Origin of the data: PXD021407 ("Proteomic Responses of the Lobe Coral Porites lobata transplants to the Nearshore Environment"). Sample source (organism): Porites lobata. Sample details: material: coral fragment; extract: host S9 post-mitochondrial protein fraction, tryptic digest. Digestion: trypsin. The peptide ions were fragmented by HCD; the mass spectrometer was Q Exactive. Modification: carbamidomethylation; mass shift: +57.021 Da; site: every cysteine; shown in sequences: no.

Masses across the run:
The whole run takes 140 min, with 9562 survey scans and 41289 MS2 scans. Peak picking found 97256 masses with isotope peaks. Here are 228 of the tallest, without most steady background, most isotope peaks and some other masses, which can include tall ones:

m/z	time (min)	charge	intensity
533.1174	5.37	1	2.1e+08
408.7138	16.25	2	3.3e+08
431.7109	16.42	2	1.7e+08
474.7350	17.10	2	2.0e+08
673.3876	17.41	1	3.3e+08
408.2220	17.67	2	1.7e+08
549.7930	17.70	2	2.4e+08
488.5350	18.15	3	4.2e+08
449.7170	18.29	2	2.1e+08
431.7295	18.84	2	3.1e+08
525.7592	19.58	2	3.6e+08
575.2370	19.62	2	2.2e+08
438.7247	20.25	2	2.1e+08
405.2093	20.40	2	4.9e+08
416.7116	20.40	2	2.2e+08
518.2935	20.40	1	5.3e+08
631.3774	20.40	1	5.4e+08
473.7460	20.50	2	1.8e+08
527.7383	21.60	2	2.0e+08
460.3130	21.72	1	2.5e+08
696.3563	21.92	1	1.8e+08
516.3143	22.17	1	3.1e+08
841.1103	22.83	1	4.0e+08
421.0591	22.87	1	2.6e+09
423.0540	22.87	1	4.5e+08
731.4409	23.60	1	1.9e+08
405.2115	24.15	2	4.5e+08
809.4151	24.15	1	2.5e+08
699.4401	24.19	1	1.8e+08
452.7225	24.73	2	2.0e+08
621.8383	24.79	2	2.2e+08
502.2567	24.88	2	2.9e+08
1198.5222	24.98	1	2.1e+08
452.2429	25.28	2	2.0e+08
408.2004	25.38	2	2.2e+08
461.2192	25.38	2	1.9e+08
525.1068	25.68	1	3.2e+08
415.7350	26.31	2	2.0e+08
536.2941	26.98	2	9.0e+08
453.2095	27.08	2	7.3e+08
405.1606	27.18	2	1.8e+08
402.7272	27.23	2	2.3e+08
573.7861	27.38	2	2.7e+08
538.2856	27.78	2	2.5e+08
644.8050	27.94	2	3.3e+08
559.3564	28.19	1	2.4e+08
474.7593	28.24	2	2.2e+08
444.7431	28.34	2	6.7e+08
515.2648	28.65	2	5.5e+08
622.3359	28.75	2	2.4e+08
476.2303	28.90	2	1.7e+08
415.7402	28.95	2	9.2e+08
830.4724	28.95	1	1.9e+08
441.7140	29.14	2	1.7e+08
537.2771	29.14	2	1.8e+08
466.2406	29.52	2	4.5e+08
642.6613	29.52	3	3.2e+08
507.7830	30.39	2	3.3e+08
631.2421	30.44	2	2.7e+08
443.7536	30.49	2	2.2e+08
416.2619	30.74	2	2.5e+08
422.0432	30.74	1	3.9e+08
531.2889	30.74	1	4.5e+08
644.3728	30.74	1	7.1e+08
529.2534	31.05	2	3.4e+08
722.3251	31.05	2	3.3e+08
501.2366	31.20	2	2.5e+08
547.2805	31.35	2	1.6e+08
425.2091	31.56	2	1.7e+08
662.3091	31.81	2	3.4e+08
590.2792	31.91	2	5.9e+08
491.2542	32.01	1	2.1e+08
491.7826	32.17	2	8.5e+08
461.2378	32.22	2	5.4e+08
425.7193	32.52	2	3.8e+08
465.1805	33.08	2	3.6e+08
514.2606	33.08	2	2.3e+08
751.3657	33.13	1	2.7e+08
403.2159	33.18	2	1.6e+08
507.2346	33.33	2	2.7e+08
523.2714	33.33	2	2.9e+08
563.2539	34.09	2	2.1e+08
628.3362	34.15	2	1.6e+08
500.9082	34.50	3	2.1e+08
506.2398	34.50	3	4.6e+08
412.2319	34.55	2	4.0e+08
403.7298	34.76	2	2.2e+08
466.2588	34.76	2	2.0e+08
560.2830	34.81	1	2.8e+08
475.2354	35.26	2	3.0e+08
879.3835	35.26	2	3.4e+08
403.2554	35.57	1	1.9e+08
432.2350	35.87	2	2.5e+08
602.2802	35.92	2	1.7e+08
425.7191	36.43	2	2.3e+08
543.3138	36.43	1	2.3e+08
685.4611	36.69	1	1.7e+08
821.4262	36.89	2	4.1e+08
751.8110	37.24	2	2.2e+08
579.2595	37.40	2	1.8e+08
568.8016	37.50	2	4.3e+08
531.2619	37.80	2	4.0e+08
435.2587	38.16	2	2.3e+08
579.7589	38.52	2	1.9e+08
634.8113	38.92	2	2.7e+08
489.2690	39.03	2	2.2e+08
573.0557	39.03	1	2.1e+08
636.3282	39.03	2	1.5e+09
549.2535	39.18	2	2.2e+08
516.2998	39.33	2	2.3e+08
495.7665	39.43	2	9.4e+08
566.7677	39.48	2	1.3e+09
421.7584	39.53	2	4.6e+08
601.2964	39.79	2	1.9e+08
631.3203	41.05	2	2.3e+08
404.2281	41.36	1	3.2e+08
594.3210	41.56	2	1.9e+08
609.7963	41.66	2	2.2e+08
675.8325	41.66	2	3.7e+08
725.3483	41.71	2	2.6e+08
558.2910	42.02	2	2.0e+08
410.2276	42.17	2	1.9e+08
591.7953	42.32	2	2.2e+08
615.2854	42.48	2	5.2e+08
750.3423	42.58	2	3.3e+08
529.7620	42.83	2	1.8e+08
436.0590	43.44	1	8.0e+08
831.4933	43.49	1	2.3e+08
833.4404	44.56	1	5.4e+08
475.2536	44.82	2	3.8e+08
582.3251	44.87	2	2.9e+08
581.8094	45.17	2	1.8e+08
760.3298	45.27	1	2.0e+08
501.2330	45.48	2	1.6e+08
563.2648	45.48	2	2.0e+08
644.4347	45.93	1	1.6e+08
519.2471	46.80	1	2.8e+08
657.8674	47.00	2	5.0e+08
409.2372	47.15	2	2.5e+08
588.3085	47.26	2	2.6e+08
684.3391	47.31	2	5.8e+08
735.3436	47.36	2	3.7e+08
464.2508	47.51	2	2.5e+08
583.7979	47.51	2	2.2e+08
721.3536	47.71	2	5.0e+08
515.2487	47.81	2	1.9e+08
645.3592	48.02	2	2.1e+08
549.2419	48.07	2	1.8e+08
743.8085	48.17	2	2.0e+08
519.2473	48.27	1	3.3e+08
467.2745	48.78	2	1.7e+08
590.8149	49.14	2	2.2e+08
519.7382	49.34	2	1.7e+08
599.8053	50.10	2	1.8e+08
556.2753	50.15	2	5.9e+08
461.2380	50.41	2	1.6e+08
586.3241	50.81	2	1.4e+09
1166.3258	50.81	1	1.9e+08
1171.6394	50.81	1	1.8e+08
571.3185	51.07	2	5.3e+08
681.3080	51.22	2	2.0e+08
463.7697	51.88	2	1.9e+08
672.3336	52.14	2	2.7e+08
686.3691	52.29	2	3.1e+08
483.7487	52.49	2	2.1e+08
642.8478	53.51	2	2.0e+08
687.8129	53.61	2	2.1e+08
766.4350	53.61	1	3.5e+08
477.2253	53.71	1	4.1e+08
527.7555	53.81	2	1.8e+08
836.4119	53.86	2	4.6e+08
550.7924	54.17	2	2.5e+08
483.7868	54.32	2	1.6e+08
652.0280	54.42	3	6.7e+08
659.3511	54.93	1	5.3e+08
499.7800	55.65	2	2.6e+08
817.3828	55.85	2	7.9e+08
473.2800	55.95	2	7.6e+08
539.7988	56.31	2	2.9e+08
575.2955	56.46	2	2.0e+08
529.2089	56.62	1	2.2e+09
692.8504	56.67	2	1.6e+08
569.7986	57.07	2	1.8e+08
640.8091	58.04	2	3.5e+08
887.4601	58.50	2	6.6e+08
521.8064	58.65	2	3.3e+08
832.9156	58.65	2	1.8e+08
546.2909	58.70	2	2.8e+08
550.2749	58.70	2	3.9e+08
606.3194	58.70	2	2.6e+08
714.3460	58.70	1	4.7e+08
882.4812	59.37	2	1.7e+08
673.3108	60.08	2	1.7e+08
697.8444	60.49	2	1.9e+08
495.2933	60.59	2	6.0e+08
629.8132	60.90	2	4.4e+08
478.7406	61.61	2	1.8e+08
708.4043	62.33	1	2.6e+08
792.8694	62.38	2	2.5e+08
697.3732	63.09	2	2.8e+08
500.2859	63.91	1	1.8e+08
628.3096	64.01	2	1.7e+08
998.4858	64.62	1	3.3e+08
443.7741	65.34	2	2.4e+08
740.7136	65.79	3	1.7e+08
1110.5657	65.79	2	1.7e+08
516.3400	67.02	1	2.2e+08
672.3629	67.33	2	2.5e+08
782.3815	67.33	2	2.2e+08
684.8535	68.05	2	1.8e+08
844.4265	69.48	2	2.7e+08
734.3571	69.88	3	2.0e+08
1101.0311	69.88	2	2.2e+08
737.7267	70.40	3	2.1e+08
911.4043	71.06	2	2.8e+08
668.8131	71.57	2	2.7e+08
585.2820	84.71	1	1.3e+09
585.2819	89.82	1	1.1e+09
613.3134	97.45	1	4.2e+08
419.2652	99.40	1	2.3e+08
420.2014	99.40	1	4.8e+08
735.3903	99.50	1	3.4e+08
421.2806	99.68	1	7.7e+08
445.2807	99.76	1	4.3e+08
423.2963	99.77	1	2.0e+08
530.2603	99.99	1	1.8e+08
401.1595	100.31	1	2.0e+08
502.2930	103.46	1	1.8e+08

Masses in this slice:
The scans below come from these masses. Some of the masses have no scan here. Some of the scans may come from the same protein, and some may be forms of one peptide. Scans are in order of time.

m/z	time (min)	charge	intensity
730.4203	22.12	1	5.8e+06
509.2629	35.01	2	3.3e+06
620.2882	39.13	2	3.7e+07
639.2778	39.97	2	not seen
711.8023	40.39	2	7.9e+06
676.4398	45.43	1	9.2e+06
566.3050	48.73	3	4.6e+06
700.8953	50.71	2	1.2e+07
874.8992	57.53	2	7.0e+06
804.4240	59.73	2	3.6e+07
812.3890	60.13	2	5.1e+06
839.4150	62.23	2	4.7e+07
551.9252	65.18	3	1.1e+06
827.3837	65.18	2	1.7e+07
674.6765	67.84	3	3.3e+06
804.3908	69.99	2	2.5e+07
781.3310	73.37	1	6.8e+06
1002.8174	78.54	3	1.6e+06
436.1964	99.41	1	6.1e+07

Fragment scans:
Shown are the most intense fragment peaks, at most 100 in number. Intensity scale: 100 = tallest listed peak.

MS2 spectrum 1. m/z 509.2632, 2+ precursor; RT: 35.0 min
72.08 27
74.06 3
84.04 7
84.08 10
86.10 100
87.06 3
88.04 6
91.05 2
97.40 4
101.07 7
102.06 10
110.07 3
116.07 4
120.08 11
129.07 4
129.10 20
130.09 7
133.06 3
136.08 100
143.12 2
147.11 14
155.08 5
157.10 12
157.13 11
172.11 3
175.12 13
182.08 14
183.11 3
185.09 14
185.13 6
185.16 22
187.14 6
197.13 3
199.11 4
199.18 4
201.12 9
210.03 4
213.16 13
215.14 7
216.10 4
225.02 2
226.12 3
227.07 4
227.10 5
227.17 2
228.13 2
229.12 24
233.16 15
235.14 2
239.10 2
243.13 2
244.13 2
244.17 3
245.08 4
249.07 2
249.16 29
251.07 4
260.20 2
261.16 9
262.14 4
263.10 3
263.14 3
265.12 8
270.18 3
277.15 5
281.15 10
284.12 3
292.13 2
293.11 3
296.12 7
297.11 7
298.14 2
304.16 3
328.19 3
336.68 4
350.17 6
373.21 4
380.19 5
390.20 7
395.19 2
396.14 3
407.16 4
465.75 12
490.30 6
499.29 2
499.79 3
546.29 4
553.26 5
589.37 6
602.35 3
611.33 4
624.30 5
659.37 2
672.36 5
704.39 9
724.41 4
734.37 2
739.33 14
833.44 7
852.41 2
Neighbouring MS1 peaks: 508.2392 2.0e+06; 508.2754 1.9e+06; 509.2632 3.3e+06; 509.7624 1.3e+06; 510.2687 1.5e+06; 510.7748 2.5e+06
Top hit: SPEDVTTLR - very high
Assignments: Imm-V (72.08), Imm-T (74.06), Imm-E-H2O (84.04), Imm-L/I (86.10), Imm-D (88.04), Imm-E (102.06), a2 (157.10), y1 (175.12), b2 (185.09), b3-H2O (296.12), y8++ (465.75), y4 (490.30), y5 (589.37), y6 (704.39), y7 (833.44)

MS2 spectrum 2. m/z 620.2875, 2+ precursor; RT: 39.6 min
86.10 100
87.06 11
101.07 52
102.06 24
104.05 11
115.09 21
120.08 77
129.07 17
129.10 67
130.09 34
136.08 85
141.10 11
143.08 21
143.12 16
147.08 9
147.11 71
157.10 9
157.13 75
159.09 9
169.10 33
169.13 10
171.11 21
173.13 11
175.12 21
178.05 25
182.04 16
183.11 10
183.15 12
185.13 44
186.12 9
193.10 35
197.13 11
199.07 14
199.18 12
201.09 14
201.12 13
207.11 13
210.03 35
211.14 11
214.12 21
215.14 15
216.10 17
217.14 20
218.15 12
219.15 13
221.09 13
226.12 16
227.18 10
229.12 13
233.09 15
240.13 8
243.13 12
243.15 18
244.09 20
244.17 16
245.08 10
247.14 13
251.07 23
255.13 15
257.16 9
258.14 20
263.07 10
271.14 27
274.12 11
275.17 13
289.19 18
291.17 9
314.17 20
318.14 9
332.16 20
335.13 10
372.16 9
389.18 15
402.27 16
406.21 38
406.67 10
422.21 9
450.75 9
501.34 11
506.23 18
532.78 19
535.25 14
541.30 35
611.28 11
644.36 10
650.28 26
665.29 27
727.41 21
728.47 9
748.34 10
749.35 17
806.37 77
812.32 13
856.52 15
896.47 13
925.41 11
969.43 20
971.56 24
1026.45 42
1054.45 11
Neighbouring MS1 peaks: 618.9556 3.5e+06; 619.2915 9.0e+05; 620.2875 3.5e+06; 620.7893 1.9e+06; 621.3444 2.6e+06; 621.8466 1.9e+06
Top hit: AIELM[+15.9949]GGEMGSK via the M+1 peak - moderate
Assignments: Imm-L/I (86.10), Imm-E (102.06), Imm-M (104.05), y1-H2O (129.10), y1-NH3 (130.09), y1 (147.11), a2 (157.13), b2 (185.13), internal-GGE (244.09), y3 (291.17), b3 (314.17), y8++ (406.67), y4 (422.21), parent-NH3++ (611.28), y7 (665.29), y9 (925.41), y10 (1054.45)

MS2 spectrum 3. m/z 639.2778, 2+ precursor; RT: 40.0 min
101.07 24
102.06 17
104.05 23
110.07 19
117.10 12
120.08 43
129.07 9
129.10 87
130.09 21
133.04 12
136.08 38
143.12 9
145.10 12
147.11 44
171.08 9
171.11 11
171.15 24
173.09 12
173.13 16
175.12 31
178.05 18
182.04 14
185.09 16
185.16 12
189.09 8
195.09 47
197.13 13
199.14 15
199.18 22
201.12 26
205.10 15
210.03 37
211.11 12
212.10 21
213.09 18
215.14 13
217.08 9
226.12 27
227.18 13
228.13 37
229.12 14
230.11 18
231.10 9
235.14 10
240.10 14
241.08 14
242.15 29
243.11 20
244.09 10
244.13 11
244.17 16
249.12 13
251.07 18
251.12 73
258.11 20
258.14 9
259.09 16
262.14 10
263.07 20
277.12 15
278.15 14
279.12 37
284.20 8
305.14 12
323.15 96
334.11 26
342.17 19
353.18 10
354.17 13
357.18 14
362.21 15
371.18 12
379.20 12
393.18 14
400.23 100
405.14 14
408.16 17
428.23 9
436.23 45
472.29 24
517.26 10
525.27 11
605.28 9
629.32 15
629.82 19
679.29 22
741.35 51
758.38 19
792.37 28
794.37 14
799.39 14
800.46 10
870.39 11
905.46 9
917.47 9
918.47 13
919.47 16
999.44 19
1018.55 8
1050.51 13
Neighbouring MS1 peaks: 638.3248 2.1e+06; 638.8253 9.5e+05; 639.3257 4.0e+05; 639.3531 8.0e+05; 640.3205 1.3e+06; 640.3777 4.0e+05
Top hit: MFEEPEDPGAR - very high
Assignments: Imm-E (102.06), Imm-M (104.05), Imm-F (120.08), y1 (175.12), internal-PGA (226.12), a2 (251.12), b2 (279.12), y7++ (371.18), y4 (400.23), b3 (408.16), y7 (741.35), y8 (870.39), y9 (999.44)

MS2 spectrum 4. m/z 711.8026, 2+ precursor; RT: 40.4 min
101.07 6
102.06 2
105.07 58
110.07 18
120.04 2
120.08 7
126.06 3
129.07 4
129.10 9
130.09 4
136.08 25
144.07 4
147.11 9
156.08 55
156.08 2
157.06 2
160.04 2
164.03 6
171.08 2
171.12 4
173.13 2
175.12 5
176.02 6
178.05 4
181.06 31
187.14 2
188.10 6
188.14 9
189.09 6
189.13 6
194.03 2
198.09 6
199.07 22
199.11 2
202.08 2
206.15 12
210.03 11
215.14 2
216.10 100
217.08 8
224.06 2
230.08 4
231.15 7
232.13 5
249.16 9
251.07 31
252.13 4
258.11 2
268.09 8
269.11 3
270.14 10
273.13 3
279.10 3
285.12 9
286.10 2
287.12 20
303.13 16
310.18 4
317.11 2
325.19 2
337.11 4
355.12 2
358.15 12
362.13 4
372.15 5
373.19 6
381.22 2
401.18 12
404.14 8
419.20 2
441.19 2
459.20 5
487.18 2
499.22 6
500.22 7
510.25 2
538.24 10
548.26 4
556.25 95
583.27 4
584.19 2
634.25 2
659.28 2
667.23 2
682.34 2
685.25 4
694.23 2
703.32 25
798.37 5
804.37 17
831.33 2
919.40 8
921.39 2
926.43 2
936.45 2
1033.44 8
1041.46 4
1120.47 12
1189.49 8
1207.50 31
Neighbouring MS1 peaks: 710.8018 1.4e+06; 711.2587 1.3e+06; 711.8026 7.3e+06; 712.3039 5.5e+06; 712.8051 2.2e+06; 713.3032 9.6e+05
Top hit: SQSSNDTFPTAMH - very high
Assignments: Imm-Q (101.07), Imm-H (110.07), Imm-F (120.08), y1 (156.08), a2 (188.10), internal-DT-CO (189.09), b2-H2O (198.09), b2-NH3 (199.07), internal-PT (199.11), internal-SN (202.08), b2 (216.10), internal-DT (217.08), internal-ND (230.08), internal-PTA-H2O (252.13), y2-H2O (269.11), internal-PTA (270.14), b3-H2O (285.12), b3-NH3 (286.10), y2 (287.12), b3 (303.13), internal-SND (317.11), y3 (358.15), b4-H2O (372.15), internal-PTAM (401.18), internal-SSND (404.14), y4-H2O (441.19), y4 (459.20), b5-NH3 (487.18), y5-H2O (538.24), y5 (556.25), y12-H2O++ (659.28), y6 (703.32), y7 (804.37), y8 (919.40), y9 (1033.44), y10 (1120.47), y11-H2O (1189.49), y11 (1207.50)

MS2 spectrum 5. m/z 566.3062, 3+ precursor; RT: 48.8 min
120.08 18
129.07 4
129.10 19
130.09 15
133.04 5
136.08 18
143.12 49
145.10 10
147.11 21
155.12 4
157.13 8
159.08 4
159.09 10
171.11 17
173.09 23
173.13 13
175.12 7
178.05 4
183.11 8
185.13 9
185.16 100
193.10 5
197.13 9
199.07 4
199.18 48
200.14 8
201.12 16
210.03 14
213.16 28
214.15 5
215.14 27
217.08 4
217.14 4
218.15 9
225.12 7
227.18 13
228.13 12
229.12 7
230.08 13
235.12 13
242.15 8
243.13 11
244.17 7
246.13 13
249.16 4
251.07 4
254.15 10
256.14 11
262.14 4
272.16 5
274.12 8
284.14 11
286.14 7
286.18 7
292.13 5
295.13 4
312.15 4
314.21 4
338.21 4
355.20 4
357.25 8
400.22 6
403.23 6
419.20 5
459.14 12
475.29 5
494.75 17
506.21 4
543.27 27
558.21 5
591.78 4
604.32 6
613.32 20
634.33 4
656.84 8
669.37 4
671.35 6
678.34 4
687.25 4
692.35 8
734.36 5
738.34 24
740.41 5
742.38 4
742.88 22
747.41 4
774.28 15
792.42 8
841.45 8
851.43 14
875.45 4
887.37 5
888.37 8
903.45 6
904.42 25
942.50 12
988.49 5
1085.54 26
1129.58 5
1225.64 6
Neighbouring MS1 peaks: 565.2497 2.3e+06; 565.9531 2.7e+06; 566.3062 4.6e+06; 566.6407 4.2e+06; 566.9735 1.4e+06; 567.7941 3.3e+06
Top hit: LVTALNPHIGYDNAAK - very high
Assignments: y1-H2O (129.10), y1-NH3 (130.09), Imm-Y (136.08), y3++ (145.10), y1 (147.11), a2 (185.16), y2-H2O (200.14), y2-NH3 (201.12), b2 (213.16), y2 (218.15), y3-NH3 (272.16), internal-TAL (286.18), b3 (314.21), internal-TALN (400.22), y4 (403.23), y9++ (494.75), y10++ (543.27), y11-NH3++ (591.78), y12++ (656.84), y13++ (692.35), y14-NH3++ (734.36), y7 (738.34), y14++ (742.88), y15++ (792.42), y8 (851.43), y9 (988.49), y10 (1085.54)

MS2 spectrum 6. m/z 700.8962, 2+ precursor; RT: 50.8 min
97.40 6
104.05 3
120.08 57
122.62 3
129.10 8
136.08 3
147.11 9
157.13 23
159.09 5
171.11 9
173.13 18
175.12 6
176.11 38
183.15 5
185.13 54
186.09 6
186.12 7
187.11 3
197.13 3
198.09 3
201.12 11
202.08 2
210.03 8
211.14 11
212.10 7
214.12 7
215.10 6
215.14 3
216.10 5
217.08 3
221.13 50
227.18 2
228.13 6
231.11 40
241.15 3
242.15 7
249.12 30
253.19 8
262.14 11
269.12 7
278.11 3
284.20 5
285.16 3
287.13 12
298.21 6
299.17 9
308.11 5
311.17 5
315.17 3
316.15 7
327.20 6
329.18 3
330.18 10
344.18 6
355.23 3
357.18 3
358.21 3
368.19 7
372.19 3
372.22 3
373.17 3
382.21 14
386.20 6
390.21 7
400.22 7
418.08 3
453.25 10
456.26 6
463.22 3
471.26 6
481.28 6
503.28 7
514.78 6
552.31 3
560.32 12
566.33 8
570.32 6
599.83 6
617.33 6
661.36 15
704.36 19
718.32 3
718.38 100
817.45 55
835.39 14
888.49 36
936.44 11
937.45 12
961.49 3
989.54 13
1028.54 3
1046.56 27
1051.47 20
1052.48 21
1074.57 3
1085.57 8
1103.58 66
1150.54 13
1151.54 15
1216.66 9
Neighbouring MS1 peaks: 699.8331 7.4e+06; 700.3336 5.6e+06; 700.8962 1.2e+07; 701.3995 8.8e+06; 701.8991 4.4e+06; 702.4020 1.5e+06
Top hit: LAIGGTAVGTGLNTR - very high
Assignments: a2 (157.13), internal-IG (171.11), y1 (175.12), b2 (185.13), internal-NT-H2O (198.09), internal-NT (216.10), internal-LN (228.13), internal-AIG (242.15), internal-GLN (285.16), internal-GGTA (287.13), b3 (298.21), internal-AIGG (299.17), internal-LNT-H2O (311.17), internal-VGTG (315.17), internal-LNT (329.18), b4 (355.23), internal-TGLN (386.20), y3 (390.21), y11-H2O++ (514.78), y5 (560.32), b7-H2O (566.33), y13-H2O++ (599.83), y6 (661.36), y7 (718.38), y8 (817.45), y9 (888.49), y10 (989.54), y11-H2O (1028.54), y11 (1046.56), y12-H2O (1085.57), y12 (1103.58), y13 (1216.66)

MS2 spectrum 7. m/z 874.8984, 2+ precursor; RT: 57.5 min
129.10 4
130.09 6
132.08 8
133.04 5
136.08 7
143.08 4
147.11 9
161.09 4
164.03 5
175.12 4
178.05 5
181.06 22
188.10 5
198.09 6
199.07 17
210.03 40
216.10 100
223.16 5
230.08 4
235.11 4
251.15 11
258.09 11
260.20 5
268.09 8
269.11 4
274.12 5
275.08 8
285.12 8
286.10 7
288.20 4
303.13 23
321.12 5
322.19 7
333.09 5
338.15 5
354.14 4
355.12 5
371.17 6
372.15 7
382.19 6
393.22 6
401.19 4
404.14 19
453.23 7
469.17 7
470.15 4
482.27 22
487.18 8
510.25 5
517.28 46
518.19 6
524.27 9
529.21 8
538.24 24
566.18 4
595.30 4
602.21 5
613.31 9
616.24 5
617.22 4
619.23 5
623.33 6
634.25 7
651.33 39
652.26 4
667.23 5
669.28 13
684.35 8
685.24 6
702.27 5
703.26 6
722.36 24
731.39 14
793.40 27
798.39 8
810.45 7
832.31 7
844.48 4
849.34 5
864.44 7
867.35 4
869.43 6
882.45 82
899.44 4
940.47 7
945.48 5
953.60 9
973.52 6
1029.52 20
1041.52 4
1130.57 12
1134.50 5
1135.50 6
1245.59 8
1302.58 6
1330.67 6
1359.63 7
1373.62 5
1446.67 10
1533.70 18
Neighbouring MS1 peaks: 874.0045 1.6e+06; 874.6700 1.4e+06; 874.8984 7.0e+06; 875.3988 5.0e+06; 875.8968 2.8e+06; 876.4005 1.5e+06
Relative to scan 4, this peptide measures about 326.19 Da heavier. Shared peaks include scan 4's b2 and b3. Shifted by that mass: that scan's y1 to 482.27 (y5 here), y2 to 613.31 (y6 here), y3 to 684.35 (y7 here), y5 to 882.45 (y9 here), y6 to 1029.52 (y10 here).
Top hit: SQSSNDTFPTAMHIAAA - very high
Assignments: y2-H2O (143.08), y2 (161.09), a2 (188.10), b2-H2O (198.09), b2-NH3 (199.07), b2 (216.10), b3-H2O (285.12), b3-NH3 (286.10), b3 (303.13), internal-HIA (322.19), b4-H2O (372.15), internal-MHI (382.19), internal-HIAA (393.22), internal-PTAM (401.19), internal-SSND (404.14), internal-AMHI (453.23), y5 (482.27), b5-NH3 (487.18), internal-PTAMH (538.24), b6-NH3 (602.21), y6 (613.31), b6 (619.23), internal-PTAMHI (651.33), y7 (684.35), b7-H2O (702.27), b7-NH3 (703.26), b8-H2O (849.34), y9-H2O (864.44), b8 (867.35), y9 (882.45), y10 (1029.52), y11 (1130.57), y12 (1245.59), y13 (1359.63), y14 (1446.67), y15 (1533.70)

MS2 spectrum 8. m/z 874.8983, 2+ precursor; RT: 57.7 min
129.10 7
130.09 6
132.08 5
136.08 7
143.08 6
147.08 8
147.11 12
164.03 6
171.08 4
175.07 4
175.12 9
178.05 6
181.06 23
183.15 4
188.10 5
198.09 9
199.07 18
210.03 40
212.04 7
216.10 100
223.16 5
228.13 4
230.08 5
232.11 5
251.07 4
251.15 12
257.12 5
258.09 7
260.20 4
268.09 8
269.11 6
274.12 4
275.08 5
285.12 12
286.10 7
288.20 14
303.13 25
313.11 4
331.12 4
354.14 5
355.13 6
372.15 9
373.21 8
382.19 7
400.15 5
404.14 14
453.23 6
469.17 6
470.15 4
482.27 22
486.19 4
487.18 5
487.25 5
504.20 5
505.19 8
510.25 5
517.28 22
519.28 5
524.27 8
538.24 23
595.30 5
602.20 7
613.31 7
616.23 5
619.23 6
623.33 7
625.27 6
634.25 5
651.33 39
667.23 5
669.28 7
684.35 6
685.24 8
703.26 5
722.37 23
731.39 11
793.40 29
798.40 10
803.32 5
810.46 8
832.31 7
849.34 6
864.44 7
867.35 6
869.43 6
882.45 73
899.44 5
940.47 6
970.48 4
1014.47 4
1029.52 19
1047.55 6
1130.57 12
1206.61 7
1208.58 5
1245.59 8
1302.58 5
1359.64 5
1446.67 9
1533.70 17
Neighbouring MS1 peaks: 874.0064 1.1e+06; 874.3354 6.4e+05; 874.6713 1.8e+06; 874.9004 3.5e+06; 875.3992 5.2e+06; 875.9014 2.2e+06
Same precursor as scan 7 and at about the same time. The peaks in common include that scan's y7, y9, y10, y11, y12, y13, y14 and y15.
Top hit: SQSSNDTFPTAMHIAAA - very high
Assignments: y2-H2O (143.08), a2 (188.10), b2-H2O (198.09), b2-NH3 (199.07), b2 (216.10), b3-H2O (285.12), b3-NH3 (286.10), b3 (303.13), internal-NDT-H2O (313.11), internal-NDT (331.12), b4-H2O (372.15), internal-MHI (382.19), internal-SSND (404.14), internal-AMHI (453.23), y5 (482.27), b5-H2O (486.19), b5-NH3 (487.18), b5 (504.20), internal-PTAMH (538.24), b6-NH3 (602.20), y6 (613.31), b6 (619.23), internal-PTAMHI (651.33), y7 (684.35), b7-NH3 (703.26), b8-H2O (849.34), y9-H2O (864.44), b8 (867.35), y9 (882.45), y10 (1029.52), y11 (1130.57), y12 (1245.59), y13 (1359.64), y14 (1446.67), y15 (1533.70)

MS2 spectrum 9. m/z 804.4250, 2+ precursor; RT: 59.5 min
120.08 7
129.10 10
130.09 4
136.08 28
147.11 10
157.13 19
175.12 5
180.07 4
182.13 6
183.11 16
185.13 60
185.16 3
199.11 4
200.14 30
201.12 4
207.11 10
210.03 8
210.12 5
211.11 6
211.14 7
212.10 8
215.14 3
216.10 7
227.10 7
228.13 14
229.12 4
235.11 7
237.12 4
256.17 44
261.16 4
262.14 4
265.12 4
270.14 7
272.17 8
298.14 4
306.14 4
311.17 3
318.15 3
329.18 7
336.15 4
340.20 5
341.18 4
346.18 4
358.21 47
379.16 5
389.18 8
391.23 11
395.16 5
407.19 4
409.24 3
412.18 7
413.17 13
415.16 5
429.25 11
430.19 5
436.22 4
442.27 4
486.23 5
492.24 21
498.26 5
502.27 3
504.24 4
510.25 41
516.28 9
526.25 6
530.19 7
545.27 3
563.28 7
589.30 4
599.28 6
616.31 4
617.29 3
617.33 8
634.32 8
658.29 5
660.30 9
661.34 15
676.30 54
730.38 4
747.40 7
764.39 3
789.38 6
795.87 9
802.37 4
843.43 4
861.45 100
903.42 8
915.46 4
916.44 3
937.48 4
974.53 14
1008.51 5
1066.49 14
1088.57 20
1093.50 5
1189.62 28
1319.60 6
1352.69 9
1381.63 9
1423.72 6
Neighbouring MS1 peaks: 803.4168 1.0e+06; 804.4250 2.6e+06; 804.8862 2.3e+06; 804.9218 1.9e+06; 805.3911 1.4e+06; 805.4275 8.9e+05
Top hit: IAAYTNLPFTSAPNK - very high
Assignments: Imm-F (120.08), y1-H2O (129.10), y1-NH3 (130.09), Imm-Y (136.08), y1 (147.11), a2 (157.13), b2 (185.13), internal-NL-CO (200.14), internal-AY-CO (207.11), internal-LP (211.14), internal-PN (212.10), internal-TN (216.10), internal-NL (228.13), internal-AY (235.11), internal-YT-CO (237.12), b3 (256.17), y2 (261.16), internal-YT (265.12), internal-AAY (306.14), internal-TNL-H2O (311.17), internal-AYT-H2O (318.15), internal-TNL (329.18), internal-AYT (336.15), y3-H2O (340.20), y3-NH3 (341.18), internal-PFT (346.18), y3 (358.21), internal-YTN (379.16), internal-AAYT (407.19), y4 (429.25), b5-H2O (502.27), y5 (516.28), b6-H2O (616.31), b6-NH3 (617.29), b6 (634.32), b7-NH3 (730.38), b7 (747.40), y7 (764.39), y8-H2O (843.43), y8 (861.45), y9 (974.53), y10 (1088.57), y11 (1189.62), y12 (1352.69), y13 (1423.72)

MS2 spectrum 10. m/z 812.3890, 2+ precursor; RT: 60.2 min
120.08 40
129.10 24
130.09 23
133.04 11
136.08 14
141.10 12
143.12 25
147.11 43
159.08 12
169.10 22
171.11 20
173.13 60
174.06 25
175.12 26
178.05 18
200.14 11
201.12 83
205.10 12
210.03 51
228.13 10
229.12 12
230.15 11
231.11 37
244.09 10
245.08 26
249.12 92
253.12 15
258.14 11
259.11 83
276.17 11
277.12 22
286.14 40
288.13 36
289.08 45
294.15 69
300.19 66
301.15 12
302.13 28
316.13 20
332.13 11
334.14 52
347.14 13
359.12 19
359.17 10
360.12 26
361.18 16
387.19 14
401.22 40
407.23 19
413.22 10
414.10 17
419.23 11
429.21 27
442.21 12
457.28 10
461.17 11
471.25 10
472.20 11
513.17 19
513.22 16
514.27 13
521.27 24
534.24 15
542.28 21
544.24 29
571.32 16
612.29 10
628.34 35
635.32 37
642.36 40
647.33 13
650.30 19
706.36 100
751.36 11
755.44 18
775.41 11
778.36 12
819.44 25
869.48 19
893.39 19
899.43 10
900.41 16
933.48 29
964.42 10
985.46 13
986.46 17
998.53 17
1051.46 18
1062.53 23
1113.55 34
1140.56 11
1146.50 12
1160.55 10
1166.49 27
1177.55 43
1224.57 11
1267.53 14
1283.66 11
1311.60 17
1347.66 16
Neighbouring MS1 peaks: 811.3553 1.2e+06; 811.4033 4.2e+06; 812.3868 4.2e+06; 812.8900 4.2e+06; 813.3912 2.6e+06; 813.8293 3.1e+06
Top hit: EFGLDENIANNIM[+15.9949]K - very high
Assignments: Imm-F (120.08), y1-H2O (129.10), y1-NH3 (130.09), y1 (147.11), y2-CH4SO (230.15), a2 (249.12), b2-H2O (259.11), b2 (277.12), internal-GLD (286.14), y2 (294.15), b3-H2O (316.13), b3 (334.14), internal-DEN (359.12), y3 (407.23), internal-NIAN (413.22), b4-H2O (429.21), y4-CH4SO (457.28), internal-LDEN (472.20), y4 (521.27), b5-H2O (544.24), y5-CH4SO (571.32), y5 (635.32), y6-CH4SO (642.36), y6 (706.36), y7-CH4SO (755.44), y7 (819.44), y8-CH4SO (869.48), b8-H2O (900.41), y8 (933.48), y9-CH4SO (998.53), y9 (1062.53), y10-CH4SO (1113.55), y10 (1177.55), y12-CH4SO (1283.66), y12 (1347.66)

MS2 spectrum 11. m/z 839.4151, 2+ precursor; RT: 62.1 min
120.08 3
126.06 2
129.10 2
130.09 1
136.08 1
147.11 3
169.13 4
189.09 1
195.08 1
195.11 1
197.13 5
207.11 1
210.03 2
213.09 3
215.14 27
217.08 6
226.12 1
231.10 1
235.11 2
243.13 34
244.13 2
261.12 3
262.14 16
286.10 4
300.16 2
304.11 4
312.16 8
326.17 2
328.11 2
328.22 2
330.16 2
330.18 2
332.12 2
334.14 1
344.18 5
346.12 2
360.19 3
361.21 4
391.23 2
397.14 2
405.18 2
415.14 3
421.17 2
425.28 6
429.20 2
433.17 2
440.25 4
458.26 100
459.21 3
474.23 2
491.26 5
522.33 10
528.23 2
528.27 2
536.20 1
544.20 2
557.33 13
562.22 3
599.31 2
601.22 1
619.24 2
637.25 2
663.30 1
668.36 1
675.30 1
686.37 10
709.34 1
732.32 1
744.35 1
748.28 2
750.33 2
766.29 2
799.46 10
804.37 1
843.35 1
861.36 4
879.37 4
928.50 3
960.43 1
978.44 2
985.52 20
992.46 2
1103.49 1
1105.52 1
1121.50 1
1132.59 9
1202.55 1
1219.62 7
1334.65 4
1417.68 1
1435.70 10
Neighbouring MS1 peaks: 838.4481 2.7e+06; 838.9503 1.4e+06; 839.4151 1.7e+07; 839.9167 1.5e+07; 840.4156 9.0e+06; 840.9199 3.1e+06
Top hit: IETDSFGEIEVPVDK - very high
Assignments: Imm-F (120.08), y1-H2O (129.10), y1-NH3 (130.09), y1 (147.11), internal-VP-CO (169.13), internal-TD-CO (189.09), internal-VP (197.13), internal-SF-CO (207.11), internal-ET-H2O (213.09), a2 (215.14), internal-TD (217.08), internal-ET (231.10), internal-SF (235.11), b2 (243.13), y2-H2O (244.13), y2 (262.14), internal-TDS-H2O (286.10), internal-GEI (300.16), internal-TDS (304.11), internal-PVD (312.16), b3-H2O (326.17), internal-ETD-H2O (328.11), internal-FGE (334.14), b3 (344.18), internal-ETD (346.12), y3 (361.21), internal-SFGE (421.17), internal-GEIE (429.20), y4-H2O (440.25), y4 (458.26), b4 (459.21), b5-H2O (528.23), y5 (557.33), y6-H2O (668.36), b6-H2O (675.30), y6 (686.37), y13-H2O++ (709.34), b7-H2O (732.32), b7 (750.33), y7 (799.46), b8-H2O (861.36), b8 (879.37), y8 (928.50), y9 (985.52), b9 (992.46), b10-H2O (1103.49), b10 (1121.50), y10 (1132.59), b11-H2O (1202.55), y11 (1219.62), y12 (1334.65), y13-H2O (1417.68), y13 (1435.70)

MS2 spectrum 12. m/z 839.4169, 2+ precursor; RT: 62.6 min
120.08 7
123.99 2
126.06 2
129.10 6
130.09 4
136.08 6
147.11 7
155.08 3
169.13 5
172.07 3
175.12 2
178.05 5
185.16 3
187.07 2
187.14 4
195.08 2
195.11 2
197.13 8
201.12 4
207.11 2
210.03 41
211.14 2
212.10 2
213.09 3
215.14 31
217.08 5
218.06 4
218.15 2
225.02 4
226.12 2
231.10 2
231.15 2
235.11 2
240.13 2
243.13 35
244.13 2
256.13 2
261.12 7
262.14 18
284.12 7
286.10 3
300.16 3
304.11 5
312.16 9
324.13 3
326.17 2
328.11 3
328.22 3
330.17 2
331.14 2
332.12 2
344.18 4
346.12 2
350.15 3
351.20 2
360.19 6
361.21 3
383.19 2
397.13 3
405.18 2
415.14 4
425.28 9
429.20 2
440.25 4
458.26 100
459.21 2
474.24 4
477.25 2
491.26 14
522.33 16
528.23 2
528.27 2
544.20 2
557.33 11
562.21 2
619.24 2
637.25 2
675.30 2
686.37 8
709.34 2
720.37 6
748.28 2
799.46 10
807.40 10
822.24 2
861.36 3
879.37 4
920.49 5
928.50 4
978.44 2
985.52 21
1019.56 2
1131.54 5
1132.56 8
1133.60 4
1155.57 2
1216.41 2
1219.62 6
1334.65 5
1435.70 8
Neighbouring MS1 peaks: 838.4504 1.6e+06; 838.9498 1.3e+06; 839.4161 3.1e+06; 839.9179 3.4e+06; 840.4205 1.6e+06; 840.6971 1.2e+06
Same precursor as scan 11 and at about the same time. Shared peaks include scan 11's y5, y6, y7, y8, y9, y11, y12 and y13.
Top hit: IETDSFGEIEVPVDK - very high
Assignments: Imm-F (120.08), y1-H2O (129.10), y1-NH3 (130.09), y1 (147.11), internal-VP-CO (169.13), internal-GE (187.07), internal-VP (197.13), internal-SF-CO (207.11), internal-ET-H2O (213.09), a2 (215.14), internal-TD (217.08), internal-ET (231.10), internal-SF (235.11), b2 (243.13), y2-H2O (244.13), y2 (262.14), internal-TDS-H2O (286.10), internal-GEI (300.16), internal-TDS (304.11), internal-PVD (312.16), b3-H2O (326.17), internal-ETD-H2O (328.11), b3 (344.18), internal-ETD (346.12), y3 (361.21), internal-GEIE (429.20), y4-H2O (440.25), y4 (458.26), b4 (459.21), b5-H2O (528.23), y5 (557.33), b6-H2O (675.30), y6 (686.37), y13-H2O++ (709.34), y7 (799.46), b8-H2O (861.36), b8 (879.37), y8 (928.50), y9 (985.52), y11 (1219.62), y12 (1334.65), y13 (1435.70)

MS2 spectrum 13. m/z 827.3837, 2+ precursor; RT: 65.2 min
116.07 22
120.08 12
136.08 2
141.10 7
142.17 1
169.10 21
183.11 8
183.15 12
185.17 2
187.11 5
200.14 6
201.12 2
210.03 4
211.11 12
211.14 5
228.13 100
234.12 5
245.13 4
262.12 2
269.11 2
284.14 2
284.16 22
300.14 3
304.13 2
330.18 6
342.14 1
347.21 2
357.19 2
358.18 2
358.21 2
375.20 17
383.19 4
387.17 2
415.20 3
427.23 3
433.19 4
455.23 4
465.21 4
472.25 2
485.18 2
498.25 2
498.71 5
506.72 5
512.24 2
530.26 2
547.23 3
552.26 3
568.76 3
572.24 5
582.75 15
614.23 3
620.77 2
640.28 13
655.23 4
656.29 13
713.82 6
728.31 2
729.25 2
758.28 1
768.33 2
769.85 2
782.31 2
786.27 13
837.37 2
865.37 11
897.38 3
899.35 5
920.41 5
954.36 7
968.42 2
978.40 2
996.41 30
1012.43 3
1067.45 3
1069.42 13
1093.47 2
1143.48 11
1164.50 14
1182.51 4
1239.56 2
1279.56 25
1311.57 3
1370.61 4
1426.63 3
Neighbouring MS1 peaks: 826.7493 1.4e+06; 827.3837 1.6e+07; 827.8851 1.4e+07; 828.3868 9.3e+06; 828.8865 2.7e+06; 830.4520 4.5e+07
Top hit: LNFPIGDESEHMPAP - very high
Assignments: y1 (116.07), Imm-F (120.08), y2-H2O (169.10), internal-PI-CO (183.15), y2 (187.11), a2 (200.14), b2-NH3 (211.11), internal-PI (211.14), b2 (228.13), internal-NF-CO (234.12), internal-FP (245.13), internal-NF (262.12), internal-HM (269.11), y3 (284.16), internal-MPA (300.14), a3 (347.21), b3-H2O (357.19), b3-NH3 (358.18), internal-FPI (358.21), b3 (375.20), internal-PIGD (383.19), y4 (415.20), b4-NH3 (455.23), b4 (472.25), internal-SEHM (485.18), internal-PIGDE (512.24), y5 (552.26), y11-H2O++ (582.75), y12++ (640.28), y13++ (713.82), y7 (768.33), b14++ (769.85), y8 (897.38), y10 (1069.42), y11-H2O (1164.50), y11 (1182.51), b11 (1239.56), y12 (1279.56), b12 (1370.61), y13 (1426.63)

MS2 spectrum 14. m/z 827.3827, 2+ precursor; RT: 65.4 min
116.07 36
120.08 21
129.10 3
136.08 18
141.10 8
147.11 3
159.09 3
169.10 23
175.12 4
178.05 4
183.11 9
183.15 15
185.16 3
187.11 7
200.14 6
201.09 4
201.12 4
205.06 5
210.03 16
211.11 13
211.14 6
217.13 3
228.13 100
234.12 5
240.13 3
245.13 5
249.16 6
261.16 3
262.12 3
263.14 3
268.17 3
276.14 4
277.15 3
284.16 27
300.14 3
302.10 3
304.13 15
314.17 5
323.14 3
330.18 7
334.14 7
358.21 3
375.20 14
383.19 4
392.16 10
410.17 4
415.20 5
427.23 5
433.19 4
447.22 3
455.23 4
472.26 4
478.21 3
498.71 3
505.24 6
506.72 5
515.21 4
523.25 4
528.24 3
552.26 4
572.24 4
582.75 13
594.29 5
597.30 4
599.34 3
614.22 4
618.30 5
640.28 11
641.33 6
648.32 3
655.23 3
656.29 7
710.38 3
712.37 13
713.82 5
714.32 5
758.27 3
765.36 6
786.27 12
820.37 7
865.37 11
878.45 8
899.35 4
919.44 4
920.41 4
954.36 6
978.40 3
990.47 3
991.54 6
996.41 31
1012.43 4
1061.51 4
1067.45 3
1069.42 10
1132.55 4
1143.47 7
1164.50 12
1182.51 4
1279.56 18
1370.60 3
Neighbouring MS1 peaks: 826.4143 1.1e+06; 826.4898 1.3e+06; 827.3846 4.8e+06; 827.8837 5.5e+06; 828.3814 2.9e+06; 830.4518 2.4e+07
The same precursor as scan 13 and at about the same time. Shared peaks include scan 13's y3, y4, y5, y10, y11, y12, y12++ and y13++.
Top hit: LNFPIGDESEHMPAP - very high
Assignments: y1 (116.07), Imm-F (120.08), y2-H2O (169.10), internal-PI-CO (183.15), y2 (187.11), a2 (200.14), b2-NH3 (211.11), internal-PI (211.14), internal-FP-CO (217.13), b2 (228.13), internal-NF-CO (234.12), internal-FP (245.13), internal-NF (262.12), internal-PIG (268.17), y3 (284.16), internal-MPA (300.14), internal-GDE (302.10), internal-FPI (358.21), b3 (375.20), internal-PIGD (383.19), y4 (415.20), b4-NH3 (455.23), b4 (472.26), y5 (552.26), y11-H2O++ (582.75), y12++ (640.28), y13++ (713.82), y13++ isotope (714.32), y10 (1069.42), y11-H2O (1164.50), y11 (1182.51), y12 (1279.56), b12 (1370.60)

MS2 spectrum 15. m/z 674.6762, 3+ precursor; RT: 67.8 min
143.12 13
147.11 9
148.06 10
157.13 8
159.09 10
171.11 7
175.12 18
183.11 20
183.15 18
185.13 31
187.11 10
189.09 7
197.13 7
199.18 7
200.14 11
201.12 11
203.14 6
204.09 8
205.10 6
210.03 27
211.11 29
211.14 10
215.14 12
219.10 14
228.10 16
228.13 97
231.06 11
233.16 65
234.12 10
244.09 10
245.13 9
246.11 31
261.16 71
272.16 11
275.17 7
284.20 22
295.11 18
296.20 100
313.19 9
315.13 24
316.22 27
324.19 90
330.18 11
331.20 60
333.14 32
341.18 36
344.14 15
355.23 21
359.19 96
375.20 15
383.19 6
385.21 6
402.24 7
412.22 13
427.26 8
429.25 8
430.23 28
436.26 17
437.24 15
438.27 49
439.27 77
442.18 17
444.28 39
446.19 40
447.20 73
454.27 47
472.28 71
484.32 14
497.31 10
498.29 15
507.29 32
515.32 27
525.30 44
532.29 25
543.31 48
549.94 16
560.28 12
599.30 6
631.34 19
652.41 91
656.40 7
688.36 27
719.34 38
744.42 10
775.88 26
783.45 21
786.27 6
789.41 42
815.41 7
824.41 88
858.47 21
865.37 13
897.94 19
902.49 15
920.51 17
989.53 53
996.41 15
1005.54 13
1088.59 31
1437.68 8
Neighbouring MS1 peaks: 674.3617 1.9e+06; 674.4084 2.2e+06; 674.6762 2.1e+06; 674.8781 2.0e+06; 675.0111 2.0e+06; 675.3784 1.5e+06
Against scan 13, the neutral mass is about 368.25 Da heavier. Shared peaks include that scan's b2 and b3. Moved by the same mass: scan 13's y1 to 484.32 (y4 here), y3 to 652.41 (y6 here), y4 to 783.45 (y7 here), y5 to 920.51 (y8 here), y10 to 1437.68 (y13 here).
Top hit: LNFPIGDESEHMPAPVIR - very high
Assignments: y1 (175.12), a2 (200.14), b2-NH3 (211.11), b2 (228.13), b3 (375.20), y4 (484.32), y15+++ (549.94), y6 (652.41), y13++ (719.34), y14++ (775.88), y7 (783.45), y15-H2O++ (815.41), y15++ (824.41), y16++ (897.94), y8 (920.51), y13 (1437.68)

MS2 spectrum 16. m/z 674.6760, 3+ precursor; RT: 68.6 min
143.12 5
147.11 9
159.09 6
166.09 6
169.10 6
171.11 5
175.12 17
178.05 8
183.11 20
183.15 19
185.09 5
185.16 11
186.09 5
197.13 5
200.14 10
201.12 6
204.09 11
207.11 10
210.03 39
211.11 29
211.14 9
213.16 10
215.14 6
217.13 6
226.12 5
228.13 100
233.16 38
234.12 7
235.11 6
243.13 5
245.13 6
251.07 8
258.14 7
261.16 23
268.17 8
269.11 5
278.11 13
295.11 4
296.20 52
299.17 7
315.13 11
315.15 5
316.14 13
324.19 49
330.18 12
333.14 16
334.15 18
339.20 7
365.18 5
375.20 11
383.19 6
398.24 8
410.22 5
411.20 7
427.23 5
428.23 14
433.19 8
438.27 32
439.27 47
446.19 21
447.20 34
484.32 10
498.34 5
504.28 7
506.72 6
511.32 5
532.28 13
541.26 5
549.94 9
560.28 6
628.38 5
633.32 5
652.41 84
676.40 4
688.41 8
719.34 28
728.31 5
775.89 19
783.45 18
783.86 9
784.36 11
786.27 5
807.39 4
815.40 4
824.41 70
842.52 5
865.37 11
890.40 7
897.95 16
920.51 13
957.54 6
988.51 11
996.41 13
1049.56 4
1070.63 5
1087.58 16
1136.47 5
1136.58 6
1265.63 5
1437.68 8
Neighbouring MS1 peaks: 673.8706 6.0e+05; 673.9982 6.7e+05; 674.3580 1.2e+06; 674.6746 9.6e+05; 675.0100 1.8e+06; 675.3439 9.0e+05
The same precursor as scan 15. The peaks in common include scan 15's y7, y8, y13, y13++, y14++, y15++, y15+++ and y16++.
Top hit: LNFPIGDESEHMPAPVIR - very high
Assignments: y1 (175.12), a2 (200.14), b2-NH3 (211.11), b2 (228.13), internal-PIG (268.17), b3 (375.20), internal-PIGD (383.19), y4 (484.32), y15+++ (549.94), y10-NH3++ (560.28), y11++ (633.32), y6 (652.41), y13++ (719.34), y14++ (775.89), y7 (783.45), y15-H2O++ (815.40), y15++ (824.41), y16++ (897.95), y8 (920.51), y9 (1049.56), y11 (1265.63), y13 (1437.68)

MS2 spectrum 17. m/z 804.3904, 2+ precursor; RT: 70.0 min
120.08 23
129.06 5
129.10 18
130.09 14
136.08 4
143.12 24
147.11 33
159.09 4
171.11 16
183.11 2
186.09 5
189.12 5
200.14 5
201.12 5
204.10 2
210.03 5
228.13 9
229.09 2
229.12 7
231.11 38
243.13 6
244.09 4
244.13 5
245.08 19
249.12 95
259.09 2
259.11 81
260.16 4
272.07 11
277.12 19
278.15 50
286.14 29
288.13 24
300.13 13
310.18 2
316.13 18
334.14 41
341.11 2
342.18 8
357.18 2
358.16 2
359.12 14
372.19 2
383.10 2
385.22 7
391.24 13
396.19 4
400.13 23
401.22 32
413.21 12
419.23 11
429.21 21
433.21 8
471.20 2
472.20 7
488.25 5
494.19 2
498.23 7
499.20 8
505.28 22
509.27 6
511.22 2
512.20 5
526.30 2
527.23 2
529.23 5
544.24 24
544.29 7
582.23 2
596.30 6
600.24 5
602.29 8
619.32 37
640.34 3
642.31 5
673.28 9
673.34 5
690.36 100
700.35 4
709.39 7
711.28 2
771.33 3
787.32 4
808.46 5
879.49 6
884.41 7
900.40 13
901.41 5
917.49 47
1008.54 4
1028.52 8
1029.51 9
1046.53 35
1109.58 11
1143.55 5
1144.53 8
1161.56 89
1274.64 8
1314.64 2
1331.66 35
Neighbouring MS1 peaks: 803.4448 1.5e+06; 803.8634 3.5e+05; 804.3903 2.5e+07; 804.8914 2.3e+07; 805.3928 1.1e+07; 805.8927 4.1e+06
Relative to scan 10, this peptide measures about 16.00 Da lighter. The peaks in common include scan 10's b2, b3 and y1. Shifted by that mass: that scan's y2 to 278.15, y3 to 391.24, y4 to 505.28, y5 to 619.32, y6 to 690.36.
Top hit: EFGLDENIANNIMK - very high
Assignments: Imm-F (120.08), y1-H2O (129.10), y1-NH3 (130.09), internal-GL-CO (143.12), y1 (147.11), internal-GL (171.11), internal-NI-CO (200.14), internal-LD-CO (201.12), internal-NI (228.13), internal-NN (229.09), internal-LD (229.12), internal-EN (244.09), internal-DE (245.08), a2 (249.12), b2-H2O (259.11), b2 (277.12), y2 (278.15), internal-GLD (286.14), internal-ANN (300.13), b3-H2O (316.13), b3 (334.14), internal-DEN-H2O (341.11), internal-NNI (342.18), internal-ENI (357.18), internal-LDE (358.16), internal-DEN (359.12), y3 (391.24), internal-NIAN (413.21), b4-H2O (429.21), internal-FGLD (433.21), internal-LDEN (472.20), y4-NH3 (488.25), y4 (505.28), b5-H2O (544.24), y5-NH3 (602.29), y5 (619.32), b6-H2O (673.28), y6-NH3 (673.34), y6 (690.36), b7-H2O (787.32), y8 (917.49), y9-H2O (1028.52), y9-NH3 (1029.51), y9 (1046.53), y10-H2O (1143.55), y10-NH3 (1144.53), y10 (1161.56), y11 (1274.64), y12-NH3 (1314.64), y12 (1331.66)

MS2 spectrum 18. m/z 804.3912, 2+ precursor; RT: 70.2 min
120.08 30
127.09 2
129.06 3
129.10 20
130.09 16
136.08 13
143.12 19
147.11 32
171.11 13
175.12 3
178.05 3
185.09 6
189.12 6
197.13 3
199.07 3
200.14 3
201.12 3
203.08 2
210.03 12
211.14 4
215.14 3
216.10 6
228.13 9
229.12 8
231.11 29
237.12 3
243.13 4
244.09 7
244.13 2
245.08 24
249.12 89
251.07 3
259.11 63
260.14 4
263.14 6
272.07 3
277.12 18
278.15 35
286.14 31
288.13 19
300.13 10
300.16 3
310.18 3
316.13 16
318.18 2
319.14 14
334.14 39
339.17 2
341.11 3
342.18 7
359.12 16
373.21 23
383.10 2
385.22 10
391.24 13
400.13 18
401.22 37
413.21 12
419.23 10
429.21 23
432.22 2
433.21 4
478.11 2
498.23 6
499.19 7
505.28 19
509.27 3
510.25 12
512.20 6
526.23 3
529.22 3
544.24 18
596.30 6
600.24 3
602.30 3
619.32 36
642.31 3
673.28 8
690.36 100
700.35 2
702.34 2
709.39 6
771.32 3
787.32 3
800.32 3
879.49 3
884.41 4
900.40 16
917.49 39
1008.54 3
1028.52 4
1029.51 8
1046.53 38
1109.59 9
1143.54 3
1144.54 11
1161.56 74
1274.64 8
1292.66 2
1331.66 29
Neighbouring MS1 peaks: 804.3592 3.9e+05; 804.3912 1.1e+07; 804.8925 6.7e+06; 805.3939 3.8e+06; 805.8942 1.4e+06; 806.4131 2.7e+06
The same precursor as scan 17 and at about the same time. Recurring here: scan 17's y4, y5, y6, y8, y9, y10, y11 and y12.
Top hit: EFGLDENIANNIMK - very high
Assignments: Imm-F (120.08), y1-H2O (129.10), y1-NH3 (130.09), internal-GL-CO (143.12), y1 (147.11), internal-GL (171.11), internal-NI-CO (200.14), internal-LD-CO (201.12), internal-EN-CO (216.10), internal-NI (228.13), internal-LD (229.12), internal-EN (244.09), internal-DE (245.08), a2 (249.12), b2-H2O (259.11), y2-H2O (260.14), b2 (277.12), y2 (278.15), internal-GLD (286.14), internal-ANN (300.13), b3-H2O (316.13), internal-FGL (318.18), b3 (334.14), internal-DEN-H2O (341.11), internal-NNI (342.18), internal-DEN (359.12), y3 (391.24), internal-NIAN (413.21), b4-H2O (429.21), internal-FGLD (433.21), y4 (505.28), b5-H2O (544.24), y5-NH3 (602.30), y5 (619.32), b6-H2O (673.28), y6 (690.36), b7-H2O (787.32), y8 (917.49), y9-H2O (1028.52), y9-NH3 (1029.51), y9 (1046.53), y10-H2O (1143.54), y10-NH3 (1144.54), y10 (1161.56), y11 (1274.64), y12 (1331.66)

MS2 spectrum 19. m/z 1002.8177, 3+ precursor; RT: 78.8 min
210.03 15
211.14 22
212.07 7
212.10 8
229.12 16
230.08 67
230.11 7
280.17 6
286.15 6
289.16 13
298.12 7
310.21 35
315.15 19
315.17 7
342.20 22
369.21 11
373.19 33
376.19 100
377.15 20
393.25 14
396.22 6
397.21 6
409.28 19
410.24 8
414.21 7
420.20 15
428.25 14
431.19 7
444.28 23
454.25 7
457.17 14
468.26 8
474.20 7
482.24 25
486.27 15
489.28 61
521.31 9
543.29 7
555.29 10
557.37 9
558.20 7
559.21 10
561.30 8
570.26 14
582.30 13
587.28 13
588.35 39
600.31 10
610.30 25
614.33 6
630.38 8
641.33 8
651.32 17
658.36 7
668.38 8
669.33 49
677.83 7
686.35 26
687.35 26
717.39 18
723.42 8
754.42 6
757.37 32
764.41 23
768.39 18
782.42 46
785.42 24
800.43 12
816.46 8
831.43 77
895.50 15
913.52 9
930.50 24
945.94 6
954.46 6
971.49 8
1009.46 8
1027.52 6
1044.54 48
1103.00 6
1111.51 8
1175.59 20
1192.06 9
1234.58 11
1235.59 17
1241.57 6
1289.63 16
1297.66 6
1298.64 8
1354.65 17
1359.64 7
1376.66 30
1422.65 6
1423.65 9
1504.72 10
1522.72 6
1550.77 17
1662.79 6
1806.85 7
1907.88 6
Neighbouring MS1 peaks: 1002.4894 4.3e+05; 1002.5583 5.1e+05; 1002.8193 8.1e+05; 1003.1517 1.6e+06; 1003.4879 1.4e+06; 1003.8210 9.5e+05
Top hit: DNFPLVVWQTGSGTQSNMNVNEVISNR - very high
Assignments: internal-PL (211.14), b2-H2O (212.07), internal-QT-H2O (212.10), internal-EV (229.12), b2 (230.08), internal-QT (230.11), internal-VW (286.15), y2 (289.16), internal-PLV (310.21), internal-WQ (315.15), internal-ISN (315.17), internal-EVI (342.20), y3 (376.19), b3 (377.15), internal-PLVV (409.28), internal-VWQ (414.21), internal-TQSN (431.19), b4-NH3 (457.17), b4 (474.20), y4 (489.28), b5-NH3 (570.26), b5 (587.28), y5 (588.35), a6 (658.36), b6 (686.35), y6 (717.39), internal-PLVVWQ (723.42), b7-NH3 (768.39), b7 (785.42), y7 (831.43), y8 (930.50), b8 (971.49), y19-H2O++ (1009.46), y9-NH3 (1027.52), y9 (1044.54), y20-NH3++ (1103.00), y20++ (1111.51), y10 (1175.59), y11 (1289.63), y12-NH3 (1359.64), y12 (1376.66), y13 (1504.72), y15 (1662.79), y17 (1806.85), y18 (1907.88)

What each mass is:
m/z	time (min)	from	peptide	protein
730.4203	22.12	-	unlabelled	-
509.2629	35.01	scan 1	SPEDVTTLR	Serine/threonine-protein phosphatase 2A 55 kDa regulatory subunit B (A0ABN8R7S0)
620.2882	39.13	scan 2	AIELM[+15.9949]GGEMGSK via the M+1 peak (uncertain)	fumarate hydratase (A0ABN8QRP1), if the peptide is right
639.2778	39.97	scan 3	MFEEPEDPGAR	Serine/threonine-protein phosphatase 2A 55 kDa regulatory subunit B (A0ABN8R7S0)
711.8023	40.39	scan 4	SQSSNDTFPTAMH	fumarate hydratase (A0ABN8QRP1)
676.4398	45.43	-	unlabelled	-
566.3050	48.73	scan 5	LVTALNPHIGYDNAAK	fumarate hydratase (A0ABN8QRP1)
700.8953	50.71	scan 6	LAIGGTAVGTGLNTR	fumarate hydratase (A0ABN8QRP1)
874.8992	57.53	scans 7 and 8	SQSSNDTFPTAMHIAAA	fumarate hydratase (A0ABN8QRP1)
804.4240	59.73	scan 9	IAAYTNLPFTSAPNK	fumarate hydratase (A0ABN8QRP1)
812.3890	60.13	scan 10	EFGLDENIANNIM[+15.9949]K	fumarate hydratase (A0ABN8QRP1)
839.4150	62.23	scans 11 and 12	IETDSFGEIEVPVDK	fumarate hydratase (A0ABN8QRP1)
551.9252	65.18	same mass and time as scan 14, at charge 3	LNFPIGDESEHMPAP	fumarate hydratase (A0ABN8QRP1)
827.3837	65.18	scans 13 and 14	LNFPIGDESEHMPAP	fumarate hydratase (A0ABN8QRP1)
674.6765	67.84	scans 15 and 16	LNFPIGDESEHMPAPVIR	fumarate hydratase (A0ABN8QRP1)
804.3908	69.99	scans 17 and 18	EFGLDENIANNIMK	fumarate hydratase (A0ABN8QRP1)
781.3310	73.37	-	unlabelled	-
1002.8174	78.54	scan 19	DNFPLVVWQTGSGTQSNMNVNEVISNR	fumarate hydratase (A0ABN8QRP1)
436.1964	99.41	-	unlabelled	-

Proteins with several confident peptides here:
- Scans 1 and 3: 2 peptides of Serine/threonine-protein phosphatase 2A 55 kDa regulatory subunit B (PLOB_00016928, A0ABN8R7S0). These scans cover residues 181-189 and 304-314 of its 483 residues.
- Scans 4, 5, 6, 7, 8, 9, 10, 11, 12, 13, 14, 15, 16, 17, 18 and 19: 10 peptides of fumarate hydratase (PLOB_00008782, A0ABN8QRP1). These scans cover residues 40-54, 65-82, 97-110, 122-148, 172-188, 260-274, 285-299 and 444-459 of its 499 residues. Scan 2 may belong here too.